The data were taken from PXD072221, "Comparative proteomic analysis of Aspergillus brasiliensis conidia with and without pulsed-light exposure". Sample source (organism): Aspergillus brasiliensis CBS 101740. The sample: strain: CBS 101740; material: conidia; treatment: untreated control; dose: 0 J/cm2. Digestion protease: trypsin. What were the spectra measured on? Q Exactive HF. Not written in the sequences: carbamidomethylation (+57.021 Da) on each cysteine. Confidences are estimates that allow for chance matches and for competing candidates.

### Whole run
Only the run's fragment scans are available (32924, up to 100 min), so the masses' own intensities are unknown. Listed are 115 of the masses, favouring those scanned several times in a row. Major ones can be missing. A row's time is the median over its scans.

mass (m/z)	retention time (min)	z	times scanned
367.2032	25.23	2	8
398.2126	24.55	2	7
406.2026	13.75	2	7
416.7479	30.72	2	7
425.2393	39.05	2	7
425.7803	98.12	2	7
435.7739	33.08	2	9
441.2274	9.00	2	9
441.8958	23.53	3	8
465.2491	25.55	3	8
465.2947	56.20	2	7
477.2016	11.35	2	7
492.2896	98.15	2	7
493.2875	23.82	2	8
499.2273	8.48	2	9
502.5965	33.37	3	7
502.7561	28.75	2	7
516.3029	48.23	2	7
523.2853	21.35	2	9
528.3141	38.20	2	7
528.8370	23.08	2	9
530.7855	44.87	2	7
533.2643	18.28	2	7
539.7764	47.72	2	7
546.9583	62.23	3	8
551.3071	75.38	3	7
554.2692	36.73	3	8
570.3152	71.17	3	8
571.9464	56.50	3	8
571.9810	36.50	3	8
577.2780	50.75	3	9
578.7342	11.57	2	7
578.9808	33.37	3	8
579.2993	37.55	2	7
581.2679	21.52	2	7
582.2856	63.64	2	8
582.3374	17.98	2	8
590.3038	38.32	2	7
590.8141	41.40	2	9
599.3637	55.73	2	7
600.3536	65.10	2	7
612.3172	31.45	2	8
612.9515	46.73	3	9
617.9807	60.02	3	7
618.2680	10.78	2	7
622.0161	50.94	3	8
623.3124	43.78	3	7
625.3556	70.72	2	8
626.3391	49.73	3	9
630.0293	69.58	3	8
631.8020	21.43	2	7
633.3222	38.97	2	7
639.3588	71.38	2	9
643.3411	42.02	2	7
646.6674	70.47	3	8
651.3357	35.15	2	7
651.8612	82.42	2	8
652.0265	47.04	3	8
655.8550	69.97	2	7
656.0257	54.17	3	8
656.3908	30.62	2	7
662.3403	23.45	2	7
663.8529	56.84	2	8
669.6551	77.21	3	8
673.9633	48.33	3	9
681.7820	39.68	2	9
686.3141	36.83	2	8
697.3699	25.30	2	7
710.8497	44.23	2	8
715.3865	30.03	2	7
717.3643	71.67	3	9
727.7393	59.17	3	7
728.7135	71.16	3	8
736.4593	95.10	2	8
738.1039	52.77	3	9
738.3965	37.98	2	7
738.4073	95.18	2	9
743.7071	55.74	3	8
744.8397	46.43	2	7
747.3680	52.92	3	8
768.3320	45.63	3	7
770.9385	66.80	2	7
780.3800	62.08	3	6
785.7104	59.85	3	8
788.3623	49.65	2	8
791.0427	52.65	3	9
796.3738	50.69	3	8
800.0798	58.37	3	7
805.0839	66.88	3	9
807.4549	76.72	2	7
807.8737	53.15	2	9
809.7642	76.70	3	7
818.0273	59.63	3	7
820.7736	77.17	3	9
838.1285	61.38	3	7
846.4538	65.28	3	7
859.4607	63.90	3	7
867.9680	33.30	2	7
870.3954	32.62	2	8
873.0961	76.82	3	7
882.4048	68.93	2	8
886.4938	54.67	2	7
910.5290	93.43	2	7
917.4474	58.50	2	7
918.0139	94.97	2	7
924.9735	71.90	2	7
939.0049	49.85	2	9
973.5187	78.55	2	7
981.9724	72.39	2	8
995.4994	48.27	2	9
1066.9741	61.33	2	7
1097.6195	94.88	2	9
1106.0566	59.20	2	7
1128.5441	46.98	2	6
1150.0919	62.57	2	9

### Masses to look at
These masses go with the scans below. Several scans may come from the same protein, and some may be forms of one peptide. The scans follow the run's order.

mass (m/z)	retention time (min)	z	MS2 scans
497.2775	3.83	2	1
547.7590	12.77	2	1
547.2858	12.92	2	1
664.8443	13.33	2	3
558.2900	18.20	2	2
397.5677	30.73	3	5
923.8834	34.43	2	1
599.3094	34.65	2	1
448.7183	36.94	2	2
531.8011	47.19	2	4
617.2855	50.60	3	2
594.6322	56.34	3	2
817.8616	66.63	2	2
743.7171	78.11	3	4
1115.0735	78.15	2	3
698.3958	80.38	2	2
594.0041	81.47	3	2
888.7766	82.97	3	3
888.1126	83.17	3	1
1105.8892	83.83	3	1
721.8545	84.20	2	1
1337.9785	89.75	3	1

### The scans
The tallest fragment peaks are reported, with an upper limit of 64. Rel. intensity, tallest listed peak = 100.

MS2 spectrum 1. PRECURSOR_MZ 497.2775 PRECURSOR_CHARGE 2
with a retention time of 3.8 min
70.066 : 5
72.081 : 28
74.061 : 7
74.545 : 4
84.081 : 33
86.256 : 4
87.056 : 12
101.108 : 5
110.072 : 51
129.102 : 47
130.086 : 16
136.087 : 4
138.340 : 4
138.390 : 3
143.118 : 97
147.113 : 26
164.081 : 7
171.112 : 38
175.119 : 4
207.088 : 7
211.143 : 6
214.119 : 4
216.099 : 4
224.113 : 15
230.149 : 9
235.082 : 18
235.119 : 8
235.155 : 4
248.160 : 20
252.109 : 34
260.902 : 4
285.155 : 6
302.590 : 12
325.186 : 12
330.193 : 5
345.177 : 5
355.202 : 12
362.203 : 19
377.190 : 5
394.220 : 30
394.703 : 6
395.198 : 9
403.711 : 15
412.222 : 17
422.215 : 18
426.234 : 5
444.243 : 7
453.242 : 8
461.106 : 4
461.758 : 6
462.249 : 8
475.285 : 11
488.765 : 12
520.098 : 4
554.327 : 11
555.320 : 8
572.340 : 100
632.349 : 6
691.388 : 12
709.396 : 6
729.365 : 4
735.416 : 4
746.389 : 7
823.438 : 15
Candidate peptides:
  AVNHPLNTK, probability 99%
Assignments: imm. P = 70.066; imm. V = 72.081; imm. T = 74.061; imm. K-NH3 = 84.081; imm. N = 87.056; imm. K = 101.108; imm. H = 110.072; y1-H2O+ = 129.102; y1-NH3+ = 130.086; a2+ = 143.118; y1+ = 147.113; b2+ = 171.112; internal PL = 211.143; internal VN = 214.119; internal NT = 216.099; internal NH-CO = 224.113; y2-H2O+ = 230.149; internal HP = 235.119; y2+ = 248.160; internal NH = 252.109; b3+ = 285.155; internal PLN = 325.186; y3-NH3+ = 345.177; y6++ = 355.202; y3+ = 362.203; a4+ = 394.220; y7-NH3++ = 403.711; y7++ = 412.222; b4+ = 422.215; internal PLNT = 426.234; y8-NH3++ = 453.242; y8++ = 461.758; y4+ = 475.285; precursor-NH3++ = 488.765; y5-H2O+ = 554.327; y5-NH3+ = 555.320; y5+ = 572.340; b6+ = 632.349; y6-H2O+ = 691.388; y6+ = 709.396; b7-NH3+ = 729.365; b7+ = 746.389; y7+ = 823.438

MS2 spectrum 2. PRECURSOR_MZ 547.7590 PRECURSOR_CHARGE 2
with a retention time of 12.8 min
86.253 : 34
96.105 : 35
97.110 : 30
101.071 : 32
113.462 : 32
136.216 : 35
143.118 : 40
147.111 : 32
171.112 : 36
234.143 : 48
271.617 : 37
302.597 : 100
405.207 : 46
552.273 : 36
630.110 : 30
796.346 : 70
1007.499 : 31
Candidate peptides:
  VAQDEFGNSK, probability 99%
Assignments: imm. Q = 101.071; a2+ = 143.118; y1+ = 147.111; b2+ = 171.112; y2+ = 234.143; y4+ = 405.207; y5+ = 552.273; y7+ = 796.346

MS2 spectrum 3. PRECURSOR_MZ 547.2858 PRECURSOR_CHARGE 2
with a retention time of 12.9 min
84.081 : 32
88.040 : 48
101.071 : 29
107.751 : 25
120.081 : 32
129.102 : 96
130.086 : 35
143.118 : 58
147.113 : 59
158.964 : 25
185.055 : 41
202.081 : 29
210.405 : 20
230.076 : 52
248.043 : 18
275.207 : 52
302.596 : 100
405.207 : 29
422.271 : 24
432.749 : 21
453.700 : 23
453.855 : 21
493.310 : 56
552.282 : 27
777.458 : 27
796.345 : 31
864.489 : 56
Candidate peptides:
  DNSGNIAFKK, probability 99%
Assignments: imm. K-NH3 = 84.081; a1+ = 88.040; imm. F = 120.081; y1-H2O+ = 129.102; y1-NH3+ = 130.086; y1+ = 147.113; a2+ = 202.081; b2+ = 230.076; y2+ = 275.207; y3+ = 422.271; y8++ = 432.749; y4+ = 493.310; y7+ = 777.458; y8+ = 864.489

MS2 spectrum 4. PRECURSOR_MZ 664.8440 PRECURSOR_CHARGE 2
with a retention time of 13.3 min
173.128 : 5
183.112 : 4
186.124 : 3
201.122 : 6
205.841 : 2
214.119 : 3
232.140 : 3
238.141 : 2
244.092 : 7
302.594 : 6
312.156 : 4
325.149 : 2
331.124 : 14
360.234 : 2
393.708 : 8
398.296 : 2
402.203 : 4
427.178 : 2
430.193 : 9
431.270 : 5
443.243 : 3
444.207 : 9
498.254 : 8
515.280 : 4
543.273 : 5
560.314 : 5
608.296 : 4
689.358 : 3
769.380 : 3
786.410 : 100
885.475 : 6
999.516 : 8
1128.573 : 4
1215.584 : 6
Candidate peptides:
  ISENVPEEAKGR, probability 99%
Assignments: a2+ = 173.128; b2-H2O+ = 183.112; internal KG = 186.124; b2+ = 201.122; internal NV = 214.119; y2+ = 232.140; internal EN = 244.092; b3-H2O+ = 312.156; internal SEN = 331.124; y3+ = 360.234; y7++ = 393.708; b4-NH3+ = 427.178; internal SENV = 430.193; y4+ = 431.270; y8++ = 443.243; b4+ = 444.207; a5+ = 515.280; b5+ = 543.273; y5+ = 560.314; y11++ = 608.296; y6+ = 689.358; b7+ = 769.380; y7+ = 786.410; y8+ = 885.475; y9+ = 999.516; y10+ = 1128.573; y11+ = 1215.584

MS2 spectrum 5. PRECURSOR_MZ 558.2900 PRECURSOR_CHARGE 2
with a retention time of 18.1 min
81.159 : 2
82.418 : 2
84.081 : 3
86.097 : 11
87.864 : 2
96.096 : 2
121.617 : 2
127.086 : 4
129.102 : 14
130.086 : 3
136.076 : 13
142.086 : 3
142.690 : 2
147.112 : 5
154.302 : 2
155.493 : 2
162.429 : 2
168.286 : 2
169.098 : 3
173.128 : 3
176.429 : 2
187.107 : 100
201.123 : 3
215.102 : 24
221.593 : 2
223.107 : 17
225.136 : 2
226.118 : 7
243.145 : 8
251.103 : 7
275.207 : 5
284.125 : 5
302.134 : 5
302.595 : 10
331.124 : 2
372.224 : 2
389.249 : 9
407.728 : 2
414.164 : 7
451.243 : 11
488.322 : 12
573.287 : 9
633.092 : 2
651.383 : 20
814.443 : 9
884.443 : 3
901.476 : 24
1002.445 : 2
Candidate peptides:
  DVSYYVNKK, probability 99%
Assignments: imm. K-NH3 = 84.081; y1-H2O+ = 129.102; y1-NH3+ = 130.086; imm. Y = 136.076; y1+ = 147.112; a2+ = 187.107; b2+ = 215.102; internal SY-CO = 223.107; internal NK = 243.145; internal SY = 251.103; y2+ = 275.207; b3-H2O+ = 284.125; b3+ = 302.134; y3-NH3+ = 372.224; y3+ = 389.249; y6++ = 407.728; internal SYY = 414.164; y7++ = 451.243; y4+ = 488.322; y5+ = 651.383; y6+ = 814.443; y7-NH3+ = 884.443; y7+ = 901.476

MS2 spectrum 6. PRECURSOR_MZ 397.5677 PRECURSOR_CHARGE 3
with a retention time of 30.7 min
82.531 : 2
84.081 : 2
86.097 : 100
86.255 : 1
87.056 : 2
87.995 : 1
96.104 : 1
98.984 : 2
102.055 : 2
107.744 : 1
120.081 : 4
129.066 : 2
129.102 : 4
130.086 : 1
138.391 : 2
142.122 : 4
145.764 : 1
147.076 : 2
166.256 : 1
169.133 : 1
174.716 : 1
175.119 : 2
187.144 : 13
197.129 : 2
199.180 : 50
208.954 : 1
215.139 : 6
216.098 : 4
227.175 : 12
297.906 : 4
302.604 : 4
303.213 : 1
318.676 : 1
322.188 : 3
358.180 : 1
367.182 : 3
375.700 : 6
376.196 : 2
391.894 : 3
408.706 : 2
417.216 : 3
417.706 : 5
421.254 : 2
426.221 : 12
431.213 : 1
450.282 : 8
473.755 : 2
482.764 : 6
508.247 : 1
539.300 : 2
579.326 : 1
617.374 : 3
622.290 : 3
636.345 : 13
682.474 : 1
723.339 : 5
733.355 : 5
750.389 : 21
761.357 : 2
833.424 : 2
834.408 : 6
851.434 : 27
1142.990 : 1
Candidate peptides:
  LLITNGEFRK, probability 99%
Assignments: imm. K-NH3 = 84.081; imm. L/I = 86.097; imm. N = 87.056; imm. E = 102.055; imm. F = 120.081; y1-H2O+ = 129.102; y1-NH3+ = 130.086; internal IT-CO = 187.144; internal IT-H2O = 197.129; a2+ = 199.180; internal IT = 215.139; internal TN = 216.098; b2+ = 227.175; y2+ = 303.213; y5++ = 318.676; y6-NH3++ = 367.182; y6++ = 375.700; precursor-NH3+++ = 391.894; y7-H2O++ = 417.216; y7-NH3++ = 417.706; y7++ = 426.221; y3+ = 450.282; y8-H2O++ = 473.755; y8++ = 482.764; y9++ = 539.300; y4+ = 579.326; y5+ = 636.345; y6-NH3+ = 733.355; y6+ = 750.389; y7-H2O+ = 833.424; y7-NH3+ = 834.408; y7+ = 851.434

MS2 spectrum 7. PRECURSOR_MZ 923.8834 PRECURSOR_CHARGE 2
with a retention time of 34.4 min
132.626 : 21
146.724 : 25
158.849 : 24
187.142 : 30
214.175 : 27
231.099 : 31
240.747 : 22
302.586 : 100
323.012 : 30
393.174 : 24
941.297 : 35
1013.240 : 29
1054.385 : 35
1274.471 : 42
Candidate peptides:
  TLTEQGYIM[Oxidation]DDDCNR, probability 60%
Assignments: a2+ = 187.142; y7+ = 941.297; y8+ = 1054.385; y10+ = 1274.471

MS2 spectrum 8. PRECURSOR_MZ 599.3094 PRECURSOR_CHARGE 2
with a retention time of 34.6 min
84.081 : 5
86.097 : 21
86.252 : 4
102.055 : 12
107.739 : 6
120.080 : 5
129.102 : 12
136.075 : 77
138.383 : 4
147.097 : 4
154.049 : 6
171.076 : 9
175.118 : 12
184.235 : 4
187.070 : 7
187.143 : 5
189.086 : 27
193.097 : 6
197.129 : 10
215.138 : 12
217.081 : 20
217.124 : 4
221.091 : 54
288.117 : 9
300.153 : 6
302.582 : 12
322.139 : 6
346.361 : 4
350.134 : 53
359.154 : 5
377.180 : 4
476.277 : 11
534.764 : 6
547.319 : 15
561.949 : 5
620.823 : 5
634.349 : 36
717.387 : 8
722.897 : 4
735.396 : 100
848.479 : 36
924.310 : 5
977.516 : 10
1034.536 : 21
Candidate peptides:
  YGEITSATLSR, probability 99%
Assignments: imm. L/I = 86.097; imm. E = 102.055; imm. Y = 136.075; internal TS-H2O = 171.076; y1+ = 175.118; internal GE = 187.070; internal IT-CO = 187.143; internal TS = 189.086; a2+ = 193.097; internal IT-H2O = 197.129; internal IT = 215.138; b2+ = 221.091; internal GEI = 300.153; a3+ = 322.139; b3+ = 350.134; y4+ = 476.277; y5+ = 547.319; y6+ = 634.349; y7-H2O+ = 717.387; y7+ = 735.396; y8+ = 848.479; y9+ = 977.516; y10+ = 1034.536

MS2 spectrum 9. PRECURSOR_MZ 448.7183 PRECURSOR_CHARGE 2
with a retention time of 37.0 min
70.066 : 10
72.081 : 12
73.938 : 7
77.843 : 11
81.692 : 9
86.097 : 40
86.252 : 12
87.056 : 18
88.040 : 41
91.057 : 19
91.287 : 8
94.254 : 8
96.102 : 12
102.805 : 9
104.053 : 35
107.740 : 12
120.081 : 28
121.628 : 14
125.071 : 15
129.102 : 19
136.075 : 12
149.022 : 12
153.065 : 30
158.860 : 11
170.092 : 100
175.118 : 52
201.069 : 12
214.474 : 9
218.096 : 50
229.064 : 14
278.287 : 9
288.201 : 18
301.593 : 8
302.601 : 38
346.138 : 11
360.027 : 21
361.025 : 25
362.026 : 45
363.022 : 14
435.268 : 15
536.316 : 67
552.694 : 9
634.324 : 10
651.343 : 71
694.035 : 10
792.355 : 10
Candidate peptides:
  NMDTFIR, probability 98%
Assignments: imm. L/I = 86.097; a1+ = 87.056; imm. D = 88.040; imm. M = 104.053; imm. F = 120.081; y1+ = 175.118; a2+ = 218.096; b2-NH3+ = 229.064; y2+ = 288.201; y3+ = 435.268; y4+ = 536.316; y5+ = 651.343

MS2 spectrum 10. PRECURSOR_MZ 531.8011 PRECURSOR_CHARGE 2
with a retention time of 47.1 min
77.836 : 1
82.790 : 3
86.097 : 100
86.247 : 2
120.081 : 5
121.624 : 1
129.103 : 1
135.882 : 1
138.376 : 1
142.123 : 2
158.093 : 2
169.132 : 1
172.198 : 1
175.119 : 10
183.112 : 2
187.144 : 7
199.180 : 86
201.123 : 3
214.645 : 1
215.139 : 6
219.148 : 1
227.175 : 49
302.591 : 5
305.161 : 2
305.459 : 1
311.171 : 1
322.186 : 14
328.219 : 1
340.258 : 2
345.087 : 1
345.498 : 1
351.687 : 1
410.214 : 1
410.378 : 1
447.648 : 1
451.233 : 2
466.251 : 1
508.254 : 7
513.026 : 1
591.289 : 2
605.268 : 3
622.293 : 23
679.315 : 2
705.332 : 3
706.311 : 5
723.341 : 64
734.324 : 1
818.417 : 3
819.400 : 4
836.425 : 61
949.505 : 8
Against scan 6, this peptide measures about 128.09 Da lighter. Shared peaks include that scan's b2+. Shifted by that mass: scan 6's y2+ to 175.119 (y1+ here), y3+ to 322.186 (y2+ here), y4+ to 451.233 (y3+ here), y5+ to 508.254 (y4+ here), y6+ to 622.293 (y5+ here).
Candidate peptides:
  LLITNGEFR, probability 99%
Assignments: imm. L/I = 86.097; imm. F = 120.081; y1-NH3+ = 158.093; y1+ = 175.119; internal IT-CO = 187.144; a2+ = 199.180; internal IT = 215.139; b2+ = 227.175; y2-NH3+ = 305.161; y2+ = 322.186; b3+ = 340.258; y3+ = 451.233; y8-H2O++ = 466.251; y4+ = 508.254; y5-NH3+ = 605.268; y5+ = 622.293; y6-H2O+ = 705.332; y6-NH3+ = 706.311; y6+ = 723.341; y7-H2O+ = 818.417; y7-NH3+ = 819.400; y7+ = 836.425; y8+ = 949.505

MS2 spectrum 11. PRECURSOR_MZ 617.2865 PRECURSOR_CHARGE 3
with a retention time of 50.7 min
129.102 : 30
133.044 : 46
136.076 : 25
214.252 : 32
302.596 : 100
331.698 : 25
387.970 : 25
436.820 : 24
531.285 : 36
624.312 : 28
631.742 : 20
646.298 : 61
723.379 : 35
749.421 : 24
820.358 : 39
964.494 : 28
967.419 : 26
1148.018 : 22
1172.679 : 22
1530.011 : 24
Candidate peptides:
  SKGFGFVCFSSPDEASK, probability 90%
Assignments: y1-H2O+ = 129.102; b6+ = 624.312; y6+ = 646.298; b7+ = 723.379; y8+ = 820.358; y9+ = 967.419

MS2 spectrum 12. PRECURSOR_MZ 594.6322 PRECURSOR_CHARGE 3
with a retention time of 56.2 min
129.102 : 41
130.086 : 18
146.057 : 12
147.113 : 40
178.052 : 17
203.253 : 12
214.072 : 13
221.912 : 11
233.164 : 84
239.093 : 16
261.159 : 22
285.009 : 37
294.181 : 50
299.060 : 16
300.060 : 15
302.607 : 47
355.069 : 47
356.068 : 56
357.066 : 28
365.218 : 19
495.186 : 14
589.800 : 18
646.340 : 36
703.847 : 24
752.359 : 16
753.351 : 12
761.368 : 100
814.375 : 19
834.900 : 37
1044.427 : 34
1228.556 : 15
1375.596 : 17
Candidate peptides:
  LFDDLGRDNSGNIAFK, probability 99%
Assignments: y1-H2O+ = 129.102; y1-NH3+ = 130.086; y1+ = 147.113; a2+ = 233.164; b2+ = 261.159; y2+ = 294.181; y3+ = 365.218; y11++ = 589.800; y12++ = 646.340; y13++ = 703.847; y14-H2O++ = 752.359; y14++ = 761.368; y15++ = 834.900

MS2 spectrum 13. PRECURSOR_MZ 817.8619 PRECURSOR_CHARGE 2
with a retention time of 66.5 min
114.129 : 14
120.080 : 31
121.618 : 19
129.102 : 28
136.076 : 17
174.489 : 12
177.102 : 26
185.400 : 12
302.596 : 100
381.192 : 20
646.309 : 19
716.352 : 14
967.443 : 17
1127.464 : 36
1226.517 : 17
Candidate peptides:
  GFGFVCFSSPDEASK, probability 90%
Assignments: imm. F = 120.080; y1-H2O+ = 129.102; a2+ = 177.102; y6+ = 646.309; y9+ = 967.443; y10+ = 1127.464; y11+ = 1226.517

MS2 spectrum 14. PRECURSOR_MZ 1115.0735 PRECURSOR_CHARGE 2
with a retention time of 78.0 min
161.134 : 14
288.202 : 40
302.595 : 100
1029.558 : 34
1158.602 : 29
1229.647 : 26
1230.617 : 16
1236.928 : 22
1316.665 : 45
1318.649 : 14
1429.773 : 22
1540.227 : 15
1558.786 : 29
Candidate peptides:
  ALSSPSQELSAEGQTLVQDLR, probability 90%
Assignments: y2+ = 288.202; y9+ = 1029.558; y10+ = 1158.602; y11+ = 1229.647; y12+ = 1316.665; y13+ = 1429.773; y14+ = 1558.786

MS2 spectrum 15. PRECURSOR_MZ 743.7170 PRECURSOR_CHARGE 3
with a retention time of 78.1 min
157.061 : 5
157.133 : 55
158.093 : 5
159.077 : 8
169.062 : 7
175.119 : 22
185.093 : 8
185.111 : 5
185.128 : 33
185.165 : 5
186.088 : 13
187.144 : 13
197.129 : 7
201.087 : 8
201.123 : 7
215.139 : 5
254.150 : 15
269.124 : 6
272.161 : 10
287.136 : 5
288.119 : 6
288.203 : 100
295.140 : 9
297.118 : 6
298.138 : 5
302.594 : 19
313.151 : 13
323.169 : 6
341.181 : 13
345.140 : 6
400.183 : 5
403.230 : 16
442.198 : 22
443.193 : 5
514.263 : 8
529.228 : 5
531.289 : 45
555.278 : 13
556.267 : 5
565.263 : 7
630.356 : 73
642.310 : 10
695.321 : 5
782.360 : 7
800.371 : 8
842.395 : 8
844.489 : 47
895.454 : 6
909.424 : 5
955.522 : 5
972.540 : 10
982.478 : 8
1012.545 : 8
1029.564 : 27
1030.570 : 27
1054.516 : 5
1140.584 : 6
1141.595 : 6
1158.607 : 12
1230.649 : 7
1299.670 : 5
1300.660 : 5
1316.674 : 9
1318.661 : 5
Same neutral mass as scan 14, in a different charge state and at about the same time. Recurring here: scan 14's y2+, y9+, y10+ and y12+.
Candidate peptides:
  ALSSPSQELSAEGQTLVQDLR, probability 99%
Assignments: a2+ = 157.133; y1-NH3+ = 158.093; internal SA = 159.077; y1+ = 175.119; internal SP = 185.093; b2+ = 185.128; internal GQ = 186.088; internal TL-CO = 187.144; internal TL-H2O = 197.129; internal AE = 201.087; internal LS = 201.123; internal TL = 215.139; b3-H2O+ = 254.150; internal GQT-H2O = 269.124; b3+ = 272.161; internal GQT = 287.136; internal SAE = 288.119; y2+ = 288.203; internal PSQ-H2O = 295.140; internal PSQ = 313.151; b4-H2O+ = 341.181; internal SQE = 345.140; internal SPSQ = 400.183; y3+ = 403.230; y4-NH3+ = 514.263; y4+ = 531.289; internal PSQEL = 555.278; y5+ = 630.356; internal PSQELS = 642.310; b8-H2O+ = 782.360; b8+ = 800.371; y7+ = 844.489; b9-H2O+ = 895.454; y8-NH3+ = 955.522; y8+ = 972.540; b10-H2O+ = 982.478; y9-NH3+ = 1012.545; y9+ = 1029.564; y9+ isotope = 1030.570; y10-NH3+ = 1141.595; y10+ = 1158.607; y12+ = 1316.674

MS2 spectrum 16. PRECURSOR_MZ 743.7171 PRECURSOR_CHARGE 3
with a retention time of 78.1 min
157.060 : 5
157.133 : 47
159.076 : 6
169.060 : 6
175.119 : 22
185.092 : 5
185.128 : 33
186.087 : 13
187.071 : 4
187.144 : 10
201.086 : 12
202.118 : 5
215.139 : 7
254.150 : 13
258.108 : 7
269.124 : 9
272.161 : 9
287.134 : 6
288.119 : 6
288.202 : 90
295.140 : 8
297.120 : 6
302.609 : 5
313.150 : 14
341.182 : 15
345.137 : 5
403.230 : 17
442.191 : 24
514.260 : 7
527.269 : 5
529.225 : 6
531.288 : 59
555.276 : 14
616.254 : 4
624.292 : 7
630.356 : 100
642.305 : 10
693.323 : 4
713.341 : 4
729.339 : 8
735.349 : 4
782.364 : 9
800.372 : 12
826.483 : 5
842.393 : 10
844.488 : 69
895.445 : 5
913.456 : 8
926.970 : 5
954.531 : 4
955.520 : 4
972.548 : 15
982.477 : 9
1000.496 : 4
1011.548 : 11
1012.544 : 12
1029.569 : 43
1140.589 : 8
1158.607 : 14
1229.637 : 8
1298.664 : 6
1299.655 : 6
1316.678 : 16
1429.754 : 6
The same precursor as scan 15 and at about the same time. The peaks in common include that scan's y3+, y4+, y5+, y7+, y8+, y9+, y10+ and y12+.
Candidate peptides:
  ALSSPSQELSAEGQTLVQDLR, probability 99%
Assignments: a2+ = 157.133; internal SA = 159.076; internal EG-H2O = 169.060; y1+ = 175.119; internal SP = 185.092; b2+ = 185.128; internal GQ = 186.087; internal EG = 187.071; internal TL-CO = 187.144; internal AE = 201.086; y3++ = 202.118; internal TL = 215.139; b3-H2O+ = 254.150; internal QE = 258.108; internal GQT-H2O = 269.124; b3+ = 272.161; internal GQT = 287.134; internal SAE = 288.119; y2+ = 288.202; internal PSQ-H2O = 295.140; internal PSQ = 313.150; b4-H2O+ = 341.182; internal SQE = 345.137; y3+ = 403.230; internal PSQE = 442.191; y4-NH3+ = 514.260; y4+ = 531.288; internal PSQEL = 555.276; y5+ = 630.356; internal PSQELS = 642.305; b8-H2O+ = 782.364; b8+ = 800.372; y7-H2O+ = 826.483; y7+ = 844.488; b9-H2O+ = 895.445; b9+ = 913.456; y17-H2O++ = 926.970; y8-H2O+ = 954.531; y8-NH3+ = 955.520; y8+ = 972.548; b10-H2O+ = 982.477; b10+ = 1000.496; y9-H2O+ = 1011.548; y9-NH3+ = 1012.544; y9+ = 1029.569; y10-H2O+ = 1140.589; y10+ = 1158.607; y11+ = 1229.637; y12-H2O+ = 1298.664; y12-NH3+ = 1299.655; y12+ = 1316.678; y13+ = 1429.754

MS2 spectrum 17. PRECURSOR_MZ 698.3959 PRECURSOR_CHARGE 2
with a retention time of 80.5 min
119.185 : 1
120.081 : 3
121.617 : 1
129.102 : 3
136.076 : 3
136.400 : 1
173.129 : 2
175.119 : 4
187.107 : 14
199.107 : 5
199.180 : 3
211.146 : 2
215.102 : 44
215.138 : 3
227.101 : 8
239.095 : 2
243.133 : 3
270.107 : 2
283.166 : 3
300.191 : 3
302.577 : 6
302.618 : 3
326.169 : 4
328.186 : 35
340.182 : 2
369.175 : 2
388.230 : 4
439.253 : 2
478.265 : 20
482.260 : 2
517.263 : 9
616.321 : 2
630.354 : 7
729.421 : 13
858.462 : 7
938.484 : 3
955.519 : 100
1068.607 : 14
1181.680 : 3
Candidate peptides:
  DVILPEVLENVR, probability 99%
Assignments: y1+ = 175.119; a2+ = 187.107; internal PE-CO = 199.107; internal LP = 211.146; b2+ = 215.102; internal LE-CO = 215.138; internal PE = 227.101; internal LE = 243.133; a3+ = 300.191; internal PEV = 326.169; b3+ = 328.186; y3+ = 388.230; internal LPEV = 439.253; y8++ = 478.265; y4+ = 517.263; y5+ = 630.354; y6+ = 729.421; y7+ = 858.462; y8-NH3+ = 938.484; y8+ = 955.519; y9+ = 1068.607; y10+ = 1181.680

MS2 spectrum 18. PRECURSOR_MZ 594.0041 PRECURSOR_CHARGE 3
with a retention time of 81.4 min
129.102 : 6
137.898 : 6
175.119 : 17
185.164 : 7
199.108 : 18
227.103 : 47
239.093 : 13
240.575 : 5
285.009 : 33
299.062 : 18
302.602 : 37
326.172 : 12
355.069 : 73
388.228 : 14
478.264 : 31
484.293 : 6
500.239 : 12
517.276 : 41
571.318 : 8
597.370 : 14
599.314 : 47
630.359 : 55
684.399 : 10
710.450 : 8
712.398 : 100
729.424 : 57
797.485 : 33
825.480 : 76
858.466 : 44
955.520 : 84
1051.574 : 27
Compared with scan 17, this peptide measures about 384.21 Da heavier. Recurring here: that scan's y1+, y3+, y4+, y5+, y6+, y7+, y8+ and y8++. Shifted by that mass: that scan's b2+ to 599.314 (b5+ here), b3+ to 712.398 (b6+ here).
Candidate peptides:
  DIRDVILPEVLENVR, probability 99%
Assignments: y1+ = 175.119; internal PE-CO = 199.108; internal PE = 227.103; internal PEV = 326.172; y3+ = 388.228; y8++ = 478.264; y4+ = 517.276; a5+ = 571.318; b5+ = 599.314; y5+ = 630.359; a6+ = 684.399; b6+ = 712.398; y6+ = 729.424; a7+ = 797.485; b7+ = 825.480; y7+ = 858.466; y8+ = 955.520; b9+ = 1051.574

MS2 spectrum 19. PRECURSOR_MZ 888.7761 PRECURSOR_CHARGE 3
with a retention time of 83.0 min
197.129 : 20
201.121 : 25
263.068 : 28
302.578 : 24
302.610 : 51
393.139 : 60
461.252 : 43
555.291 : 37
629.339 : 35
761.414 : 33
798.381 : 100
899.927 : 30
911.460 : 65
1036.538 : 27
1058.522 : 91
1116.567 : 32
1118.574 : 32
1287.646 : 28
Candidate peptides:
  KQGFPAITDTGIM[Oxidation]DIFLGGEGFGFK isolated at M+2, probability 90%
Assignments: internal M[Oxidation]D = 263.068; b4+ = 461.252; y5+ = 555.291; b6+ = 629.339; y8+ = 798.381; y9+ = 911.460; y10+ = 1058.522; b11+ = 1116.567

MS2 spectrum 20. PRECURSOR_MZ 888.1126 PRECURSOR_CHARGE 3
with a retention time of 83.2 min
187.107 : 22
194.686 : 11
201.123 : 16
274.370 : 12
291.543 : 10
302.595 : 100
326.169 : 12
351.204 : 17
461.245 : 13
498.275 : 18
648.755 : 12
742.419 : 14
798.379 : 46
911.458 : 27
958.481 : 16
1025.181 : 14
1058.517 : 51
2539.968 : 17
Candidate peptides:
  KQGFPAITDTGIM[Oxidation]DIFLGGEGFGFK, probability 90%
Assignments: y3+ = 351.204; b4+ = 461.245; y4+ = 498.275; b7+ = 742.419; y8+ = 798.379; y9+ = 911.458; b9+ = 958.481; y10+ = 1058.517

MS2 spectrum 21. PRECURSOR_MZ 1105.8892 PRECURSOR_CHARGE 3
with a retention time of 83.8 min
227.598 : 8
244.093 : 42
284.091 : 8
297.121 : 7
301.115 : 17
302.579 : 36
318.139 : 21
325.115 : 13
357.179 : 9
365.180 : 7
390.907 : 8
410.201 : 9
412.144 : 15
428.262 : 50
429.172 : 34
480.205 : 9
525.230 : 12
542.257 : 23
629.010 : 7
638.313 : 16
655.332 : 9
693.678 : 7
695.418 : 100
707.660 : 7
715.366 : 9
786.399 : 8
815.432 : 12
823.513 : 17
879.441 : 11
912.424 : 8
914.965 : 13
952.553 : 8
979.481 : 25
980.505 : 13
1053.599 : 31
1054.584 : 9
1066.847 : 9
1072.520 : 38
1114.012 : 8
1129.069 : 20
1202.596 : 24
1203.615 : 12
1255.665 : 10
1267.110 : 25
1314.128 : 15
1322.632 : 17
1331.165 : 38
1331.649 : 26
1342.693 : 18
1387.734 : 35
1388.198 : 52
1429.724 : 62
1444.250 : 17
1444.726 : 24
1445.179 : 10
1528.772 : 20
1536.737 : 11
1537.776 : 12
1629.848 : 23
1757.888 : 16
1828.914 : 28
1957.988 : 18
Candidate peptides:
  NEGQLLQEFLWEAQTVSSSDTEKPGLPVGR, probability 99%
Assignments: b2+ = 244.093; b3-NH3+ = 284.091; b3+ = 301.115; b4-NH3+ = 412.144; y4+ = 428.262; b4+ = 429.172; b5-NH3+ = 525.230; b5+ = 542.257; b6-NH3+ = 638.313; b6+ = 655.332; y7+ = 695.418; y14++ = 715.366; y16++ = 815.432; y8+ = 823.513; y17++ = 879.441; y18++ = 914.965; y9+ = 952.553; y19++ = 979.481; y10+ = 1053.599; y20++ = 1072.520; y21++ = 1129.069; y22++ = 1202.596; y12+ = 1255.665; y23++ = 1267.110; y24-NH3++ = 1322.632; y24++ = 1331.165; y13+ = 1342.693; y14+ = 1429.724; y26++ = 1444.250; b26++ = 1444.726; y15+ = 1528.772; y16+ = 1629.848; y17+ = 1757.888; y18+ = 1828.914; y19+ = 1957.988

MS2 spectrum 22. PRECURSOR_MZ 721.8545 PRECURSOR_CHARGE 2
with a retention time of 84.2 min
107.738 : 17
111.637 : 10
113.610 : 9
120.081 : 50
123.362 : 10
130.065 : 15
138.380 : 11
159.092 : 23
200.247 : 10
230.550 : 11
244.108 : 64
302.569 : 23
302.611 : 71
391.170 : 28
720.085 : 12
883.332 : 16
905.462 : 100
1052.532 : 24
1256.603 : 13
Candidate peptides: unidentified

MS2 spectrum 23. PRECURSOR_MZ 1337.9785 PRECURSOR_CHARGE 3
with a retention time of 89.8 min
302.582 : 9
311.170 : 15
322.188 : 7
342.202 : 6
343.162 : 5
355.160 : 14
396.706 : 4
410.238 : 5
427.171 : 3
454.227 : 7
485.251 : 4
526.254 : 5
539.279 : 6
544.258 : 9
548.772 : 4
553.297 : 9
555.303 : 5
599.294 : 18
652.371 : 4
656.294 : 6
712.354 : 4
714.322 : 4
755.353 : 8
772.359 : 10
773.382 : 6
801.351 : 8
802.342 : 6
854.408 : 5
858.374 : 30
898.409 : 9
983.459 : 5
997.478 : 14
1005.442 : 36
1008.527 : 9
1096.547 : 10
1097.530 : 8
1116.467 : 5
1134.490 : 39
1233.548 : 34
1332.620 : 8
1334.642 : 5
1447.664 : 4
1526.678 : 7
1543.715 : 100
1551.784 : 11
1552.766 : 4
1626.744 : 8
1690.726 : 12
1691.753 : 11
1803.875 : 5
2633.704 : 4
Candidate peptides:
  IEVSDPAADVVVENLVIESDNLM[Oxidation]PNVVEFGSDNYFR, probability 99%
Assignments: internal PNV = 311.170; y2+ = 322.188; b3+ = 342.202; internal VEN = 343.162; internal DPAA = 355.160; internal PNVV = 410.238; internal PAADV = 454.227; y3+ = 485.251; b5-H2O+ = 526.254; internal PNVVE = 539.279; b5+ = 544.258; internal PAADVV = 553.297; y4+ = 599.294; b7+ = 712.354; y5+ = 714.322; y13++ = 772.359; y6+ = 801.351; y7+ = 858.374; b9+ = 898.409; b10+ = 997.478; y8+ = 1005.442; b11+ = 1096.547; y9-H2O+ = 1116.467; y9+ = 1134.490; y10+ = 1233.548; y11+ = 1332.620; y13-NH3+ = 1526.678; y13+ = 1543.715; b15+ = 1551.784; y14-CH4SO+ = 1626.744; y14+ = 1690.726

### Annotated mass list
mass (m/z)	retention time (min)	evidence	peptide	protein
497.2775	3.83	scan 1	AVNHPLNTK	Uncharacterized protein (A0A1L9USW0)
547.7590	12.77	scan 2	VAQDEFGNSK	Polyadenylate-binding protein (A0A1L9UU64)
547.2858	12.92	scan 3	DNSGNIAFKK	Uncharacterized protein (A0A1L9USW0)
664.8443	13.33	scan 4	ISENVPEEAKGR	Uncharacterized protein (A0A1L9USW0)
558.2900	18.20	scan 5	DVSYYVNKK	Uncharacterized protein (A0A1L9USW0)
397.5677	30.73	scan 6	LLITNGEFRK	Uncharacterized protein (A0A1L9USW0)
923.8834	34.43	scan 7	TLTEQGYIM[Oxidation]DDDCNR (uncertain)	Uncharacterized protein (A0A1L9USW0), if the peptide is right
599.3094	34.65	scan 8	YGEITSATLSR	Polyadenylate-binding protein (A0A1L9UU64)
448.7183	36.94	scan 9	NMDTFIR	Uncharacterized protein (A0A1L9USW0)
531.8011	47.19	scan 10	LLITNGEFR	Uncharacterized protein (A0A1L9USW0)
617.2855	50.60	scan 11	SKGFGFVCFSSPDEASK	Polyadenylate-binding protein (A0A1L9UU64)
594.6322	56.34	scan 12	LFDDLGRDNSGNIAFK	Uncharacterized protein (A0A1L9USW0)
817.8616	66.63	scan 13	GFGFVCFSSPDEASK	Polyadenylate-binding protein (A0A1L9UU64)
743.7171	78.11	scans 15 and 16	ALSSPSQELSAEGQTLVQDLR	Uncharacterized protein (A0A1L9USW0)
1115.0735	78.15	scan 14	ALSSPSQELSAEGQTLVQDLR	Uncharacterized protein (A0A1L9USW0)
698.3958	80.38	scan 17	DVILPEVLENVR	Uncharacterized protein (A0A1L9USW0)
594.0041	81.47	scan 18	DIRDVILPEVLENVR	Uncharacterized protein (A0A1L9USW0)
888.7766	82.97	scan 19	KQGFPAITDTGIM[Oxidation]DIFLGGEGFGFK isolated at M+2	Uncharacterized protein (A0A1L9USW0)
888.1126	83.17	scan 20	KQGFPAITDTGIM[Oxidation]DIFLGGEGFGFK	Uncharacterized protein (A0A1L9USW0)
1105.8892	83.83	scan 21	NEGQLLQEFLWEAQTVSSSDTEKPGLPVGR	Uncharacterized protein (A0A1L9USW0)
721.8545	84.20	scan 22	not assigned	-
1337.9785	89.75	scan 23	IEVSDPAADVVVENLVIESDNLM[Oxidation]PNVVEFGSDNYFR	Uncharacterized protein (A0A1L9USW0)

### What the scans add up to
- Scans 1, 3, 4, 5, 6, 9, 10, 12, 14, 15, 16, 17, 18, 19, 20, 21 and 23: 14 peptides of Uncharacterized protein (ASPBRDRAFT_119451, A0A1L9USW0). These scans cover residues 5-13, 55-75, 89-118, 138-147, 254-265, 390-396, 463-479, 484-498, 505-540 and 567-599 of its 909 residues. Scan 7 may belong here too.
- Scans 2, 8, 11 and 13: 4 peptides of Polyadenylate-binding protein (ASPBRDRAFT_119992, A0A1L9UU64). These scans cover residues 171-180, 256-266 and 429-445 of its 761 residues.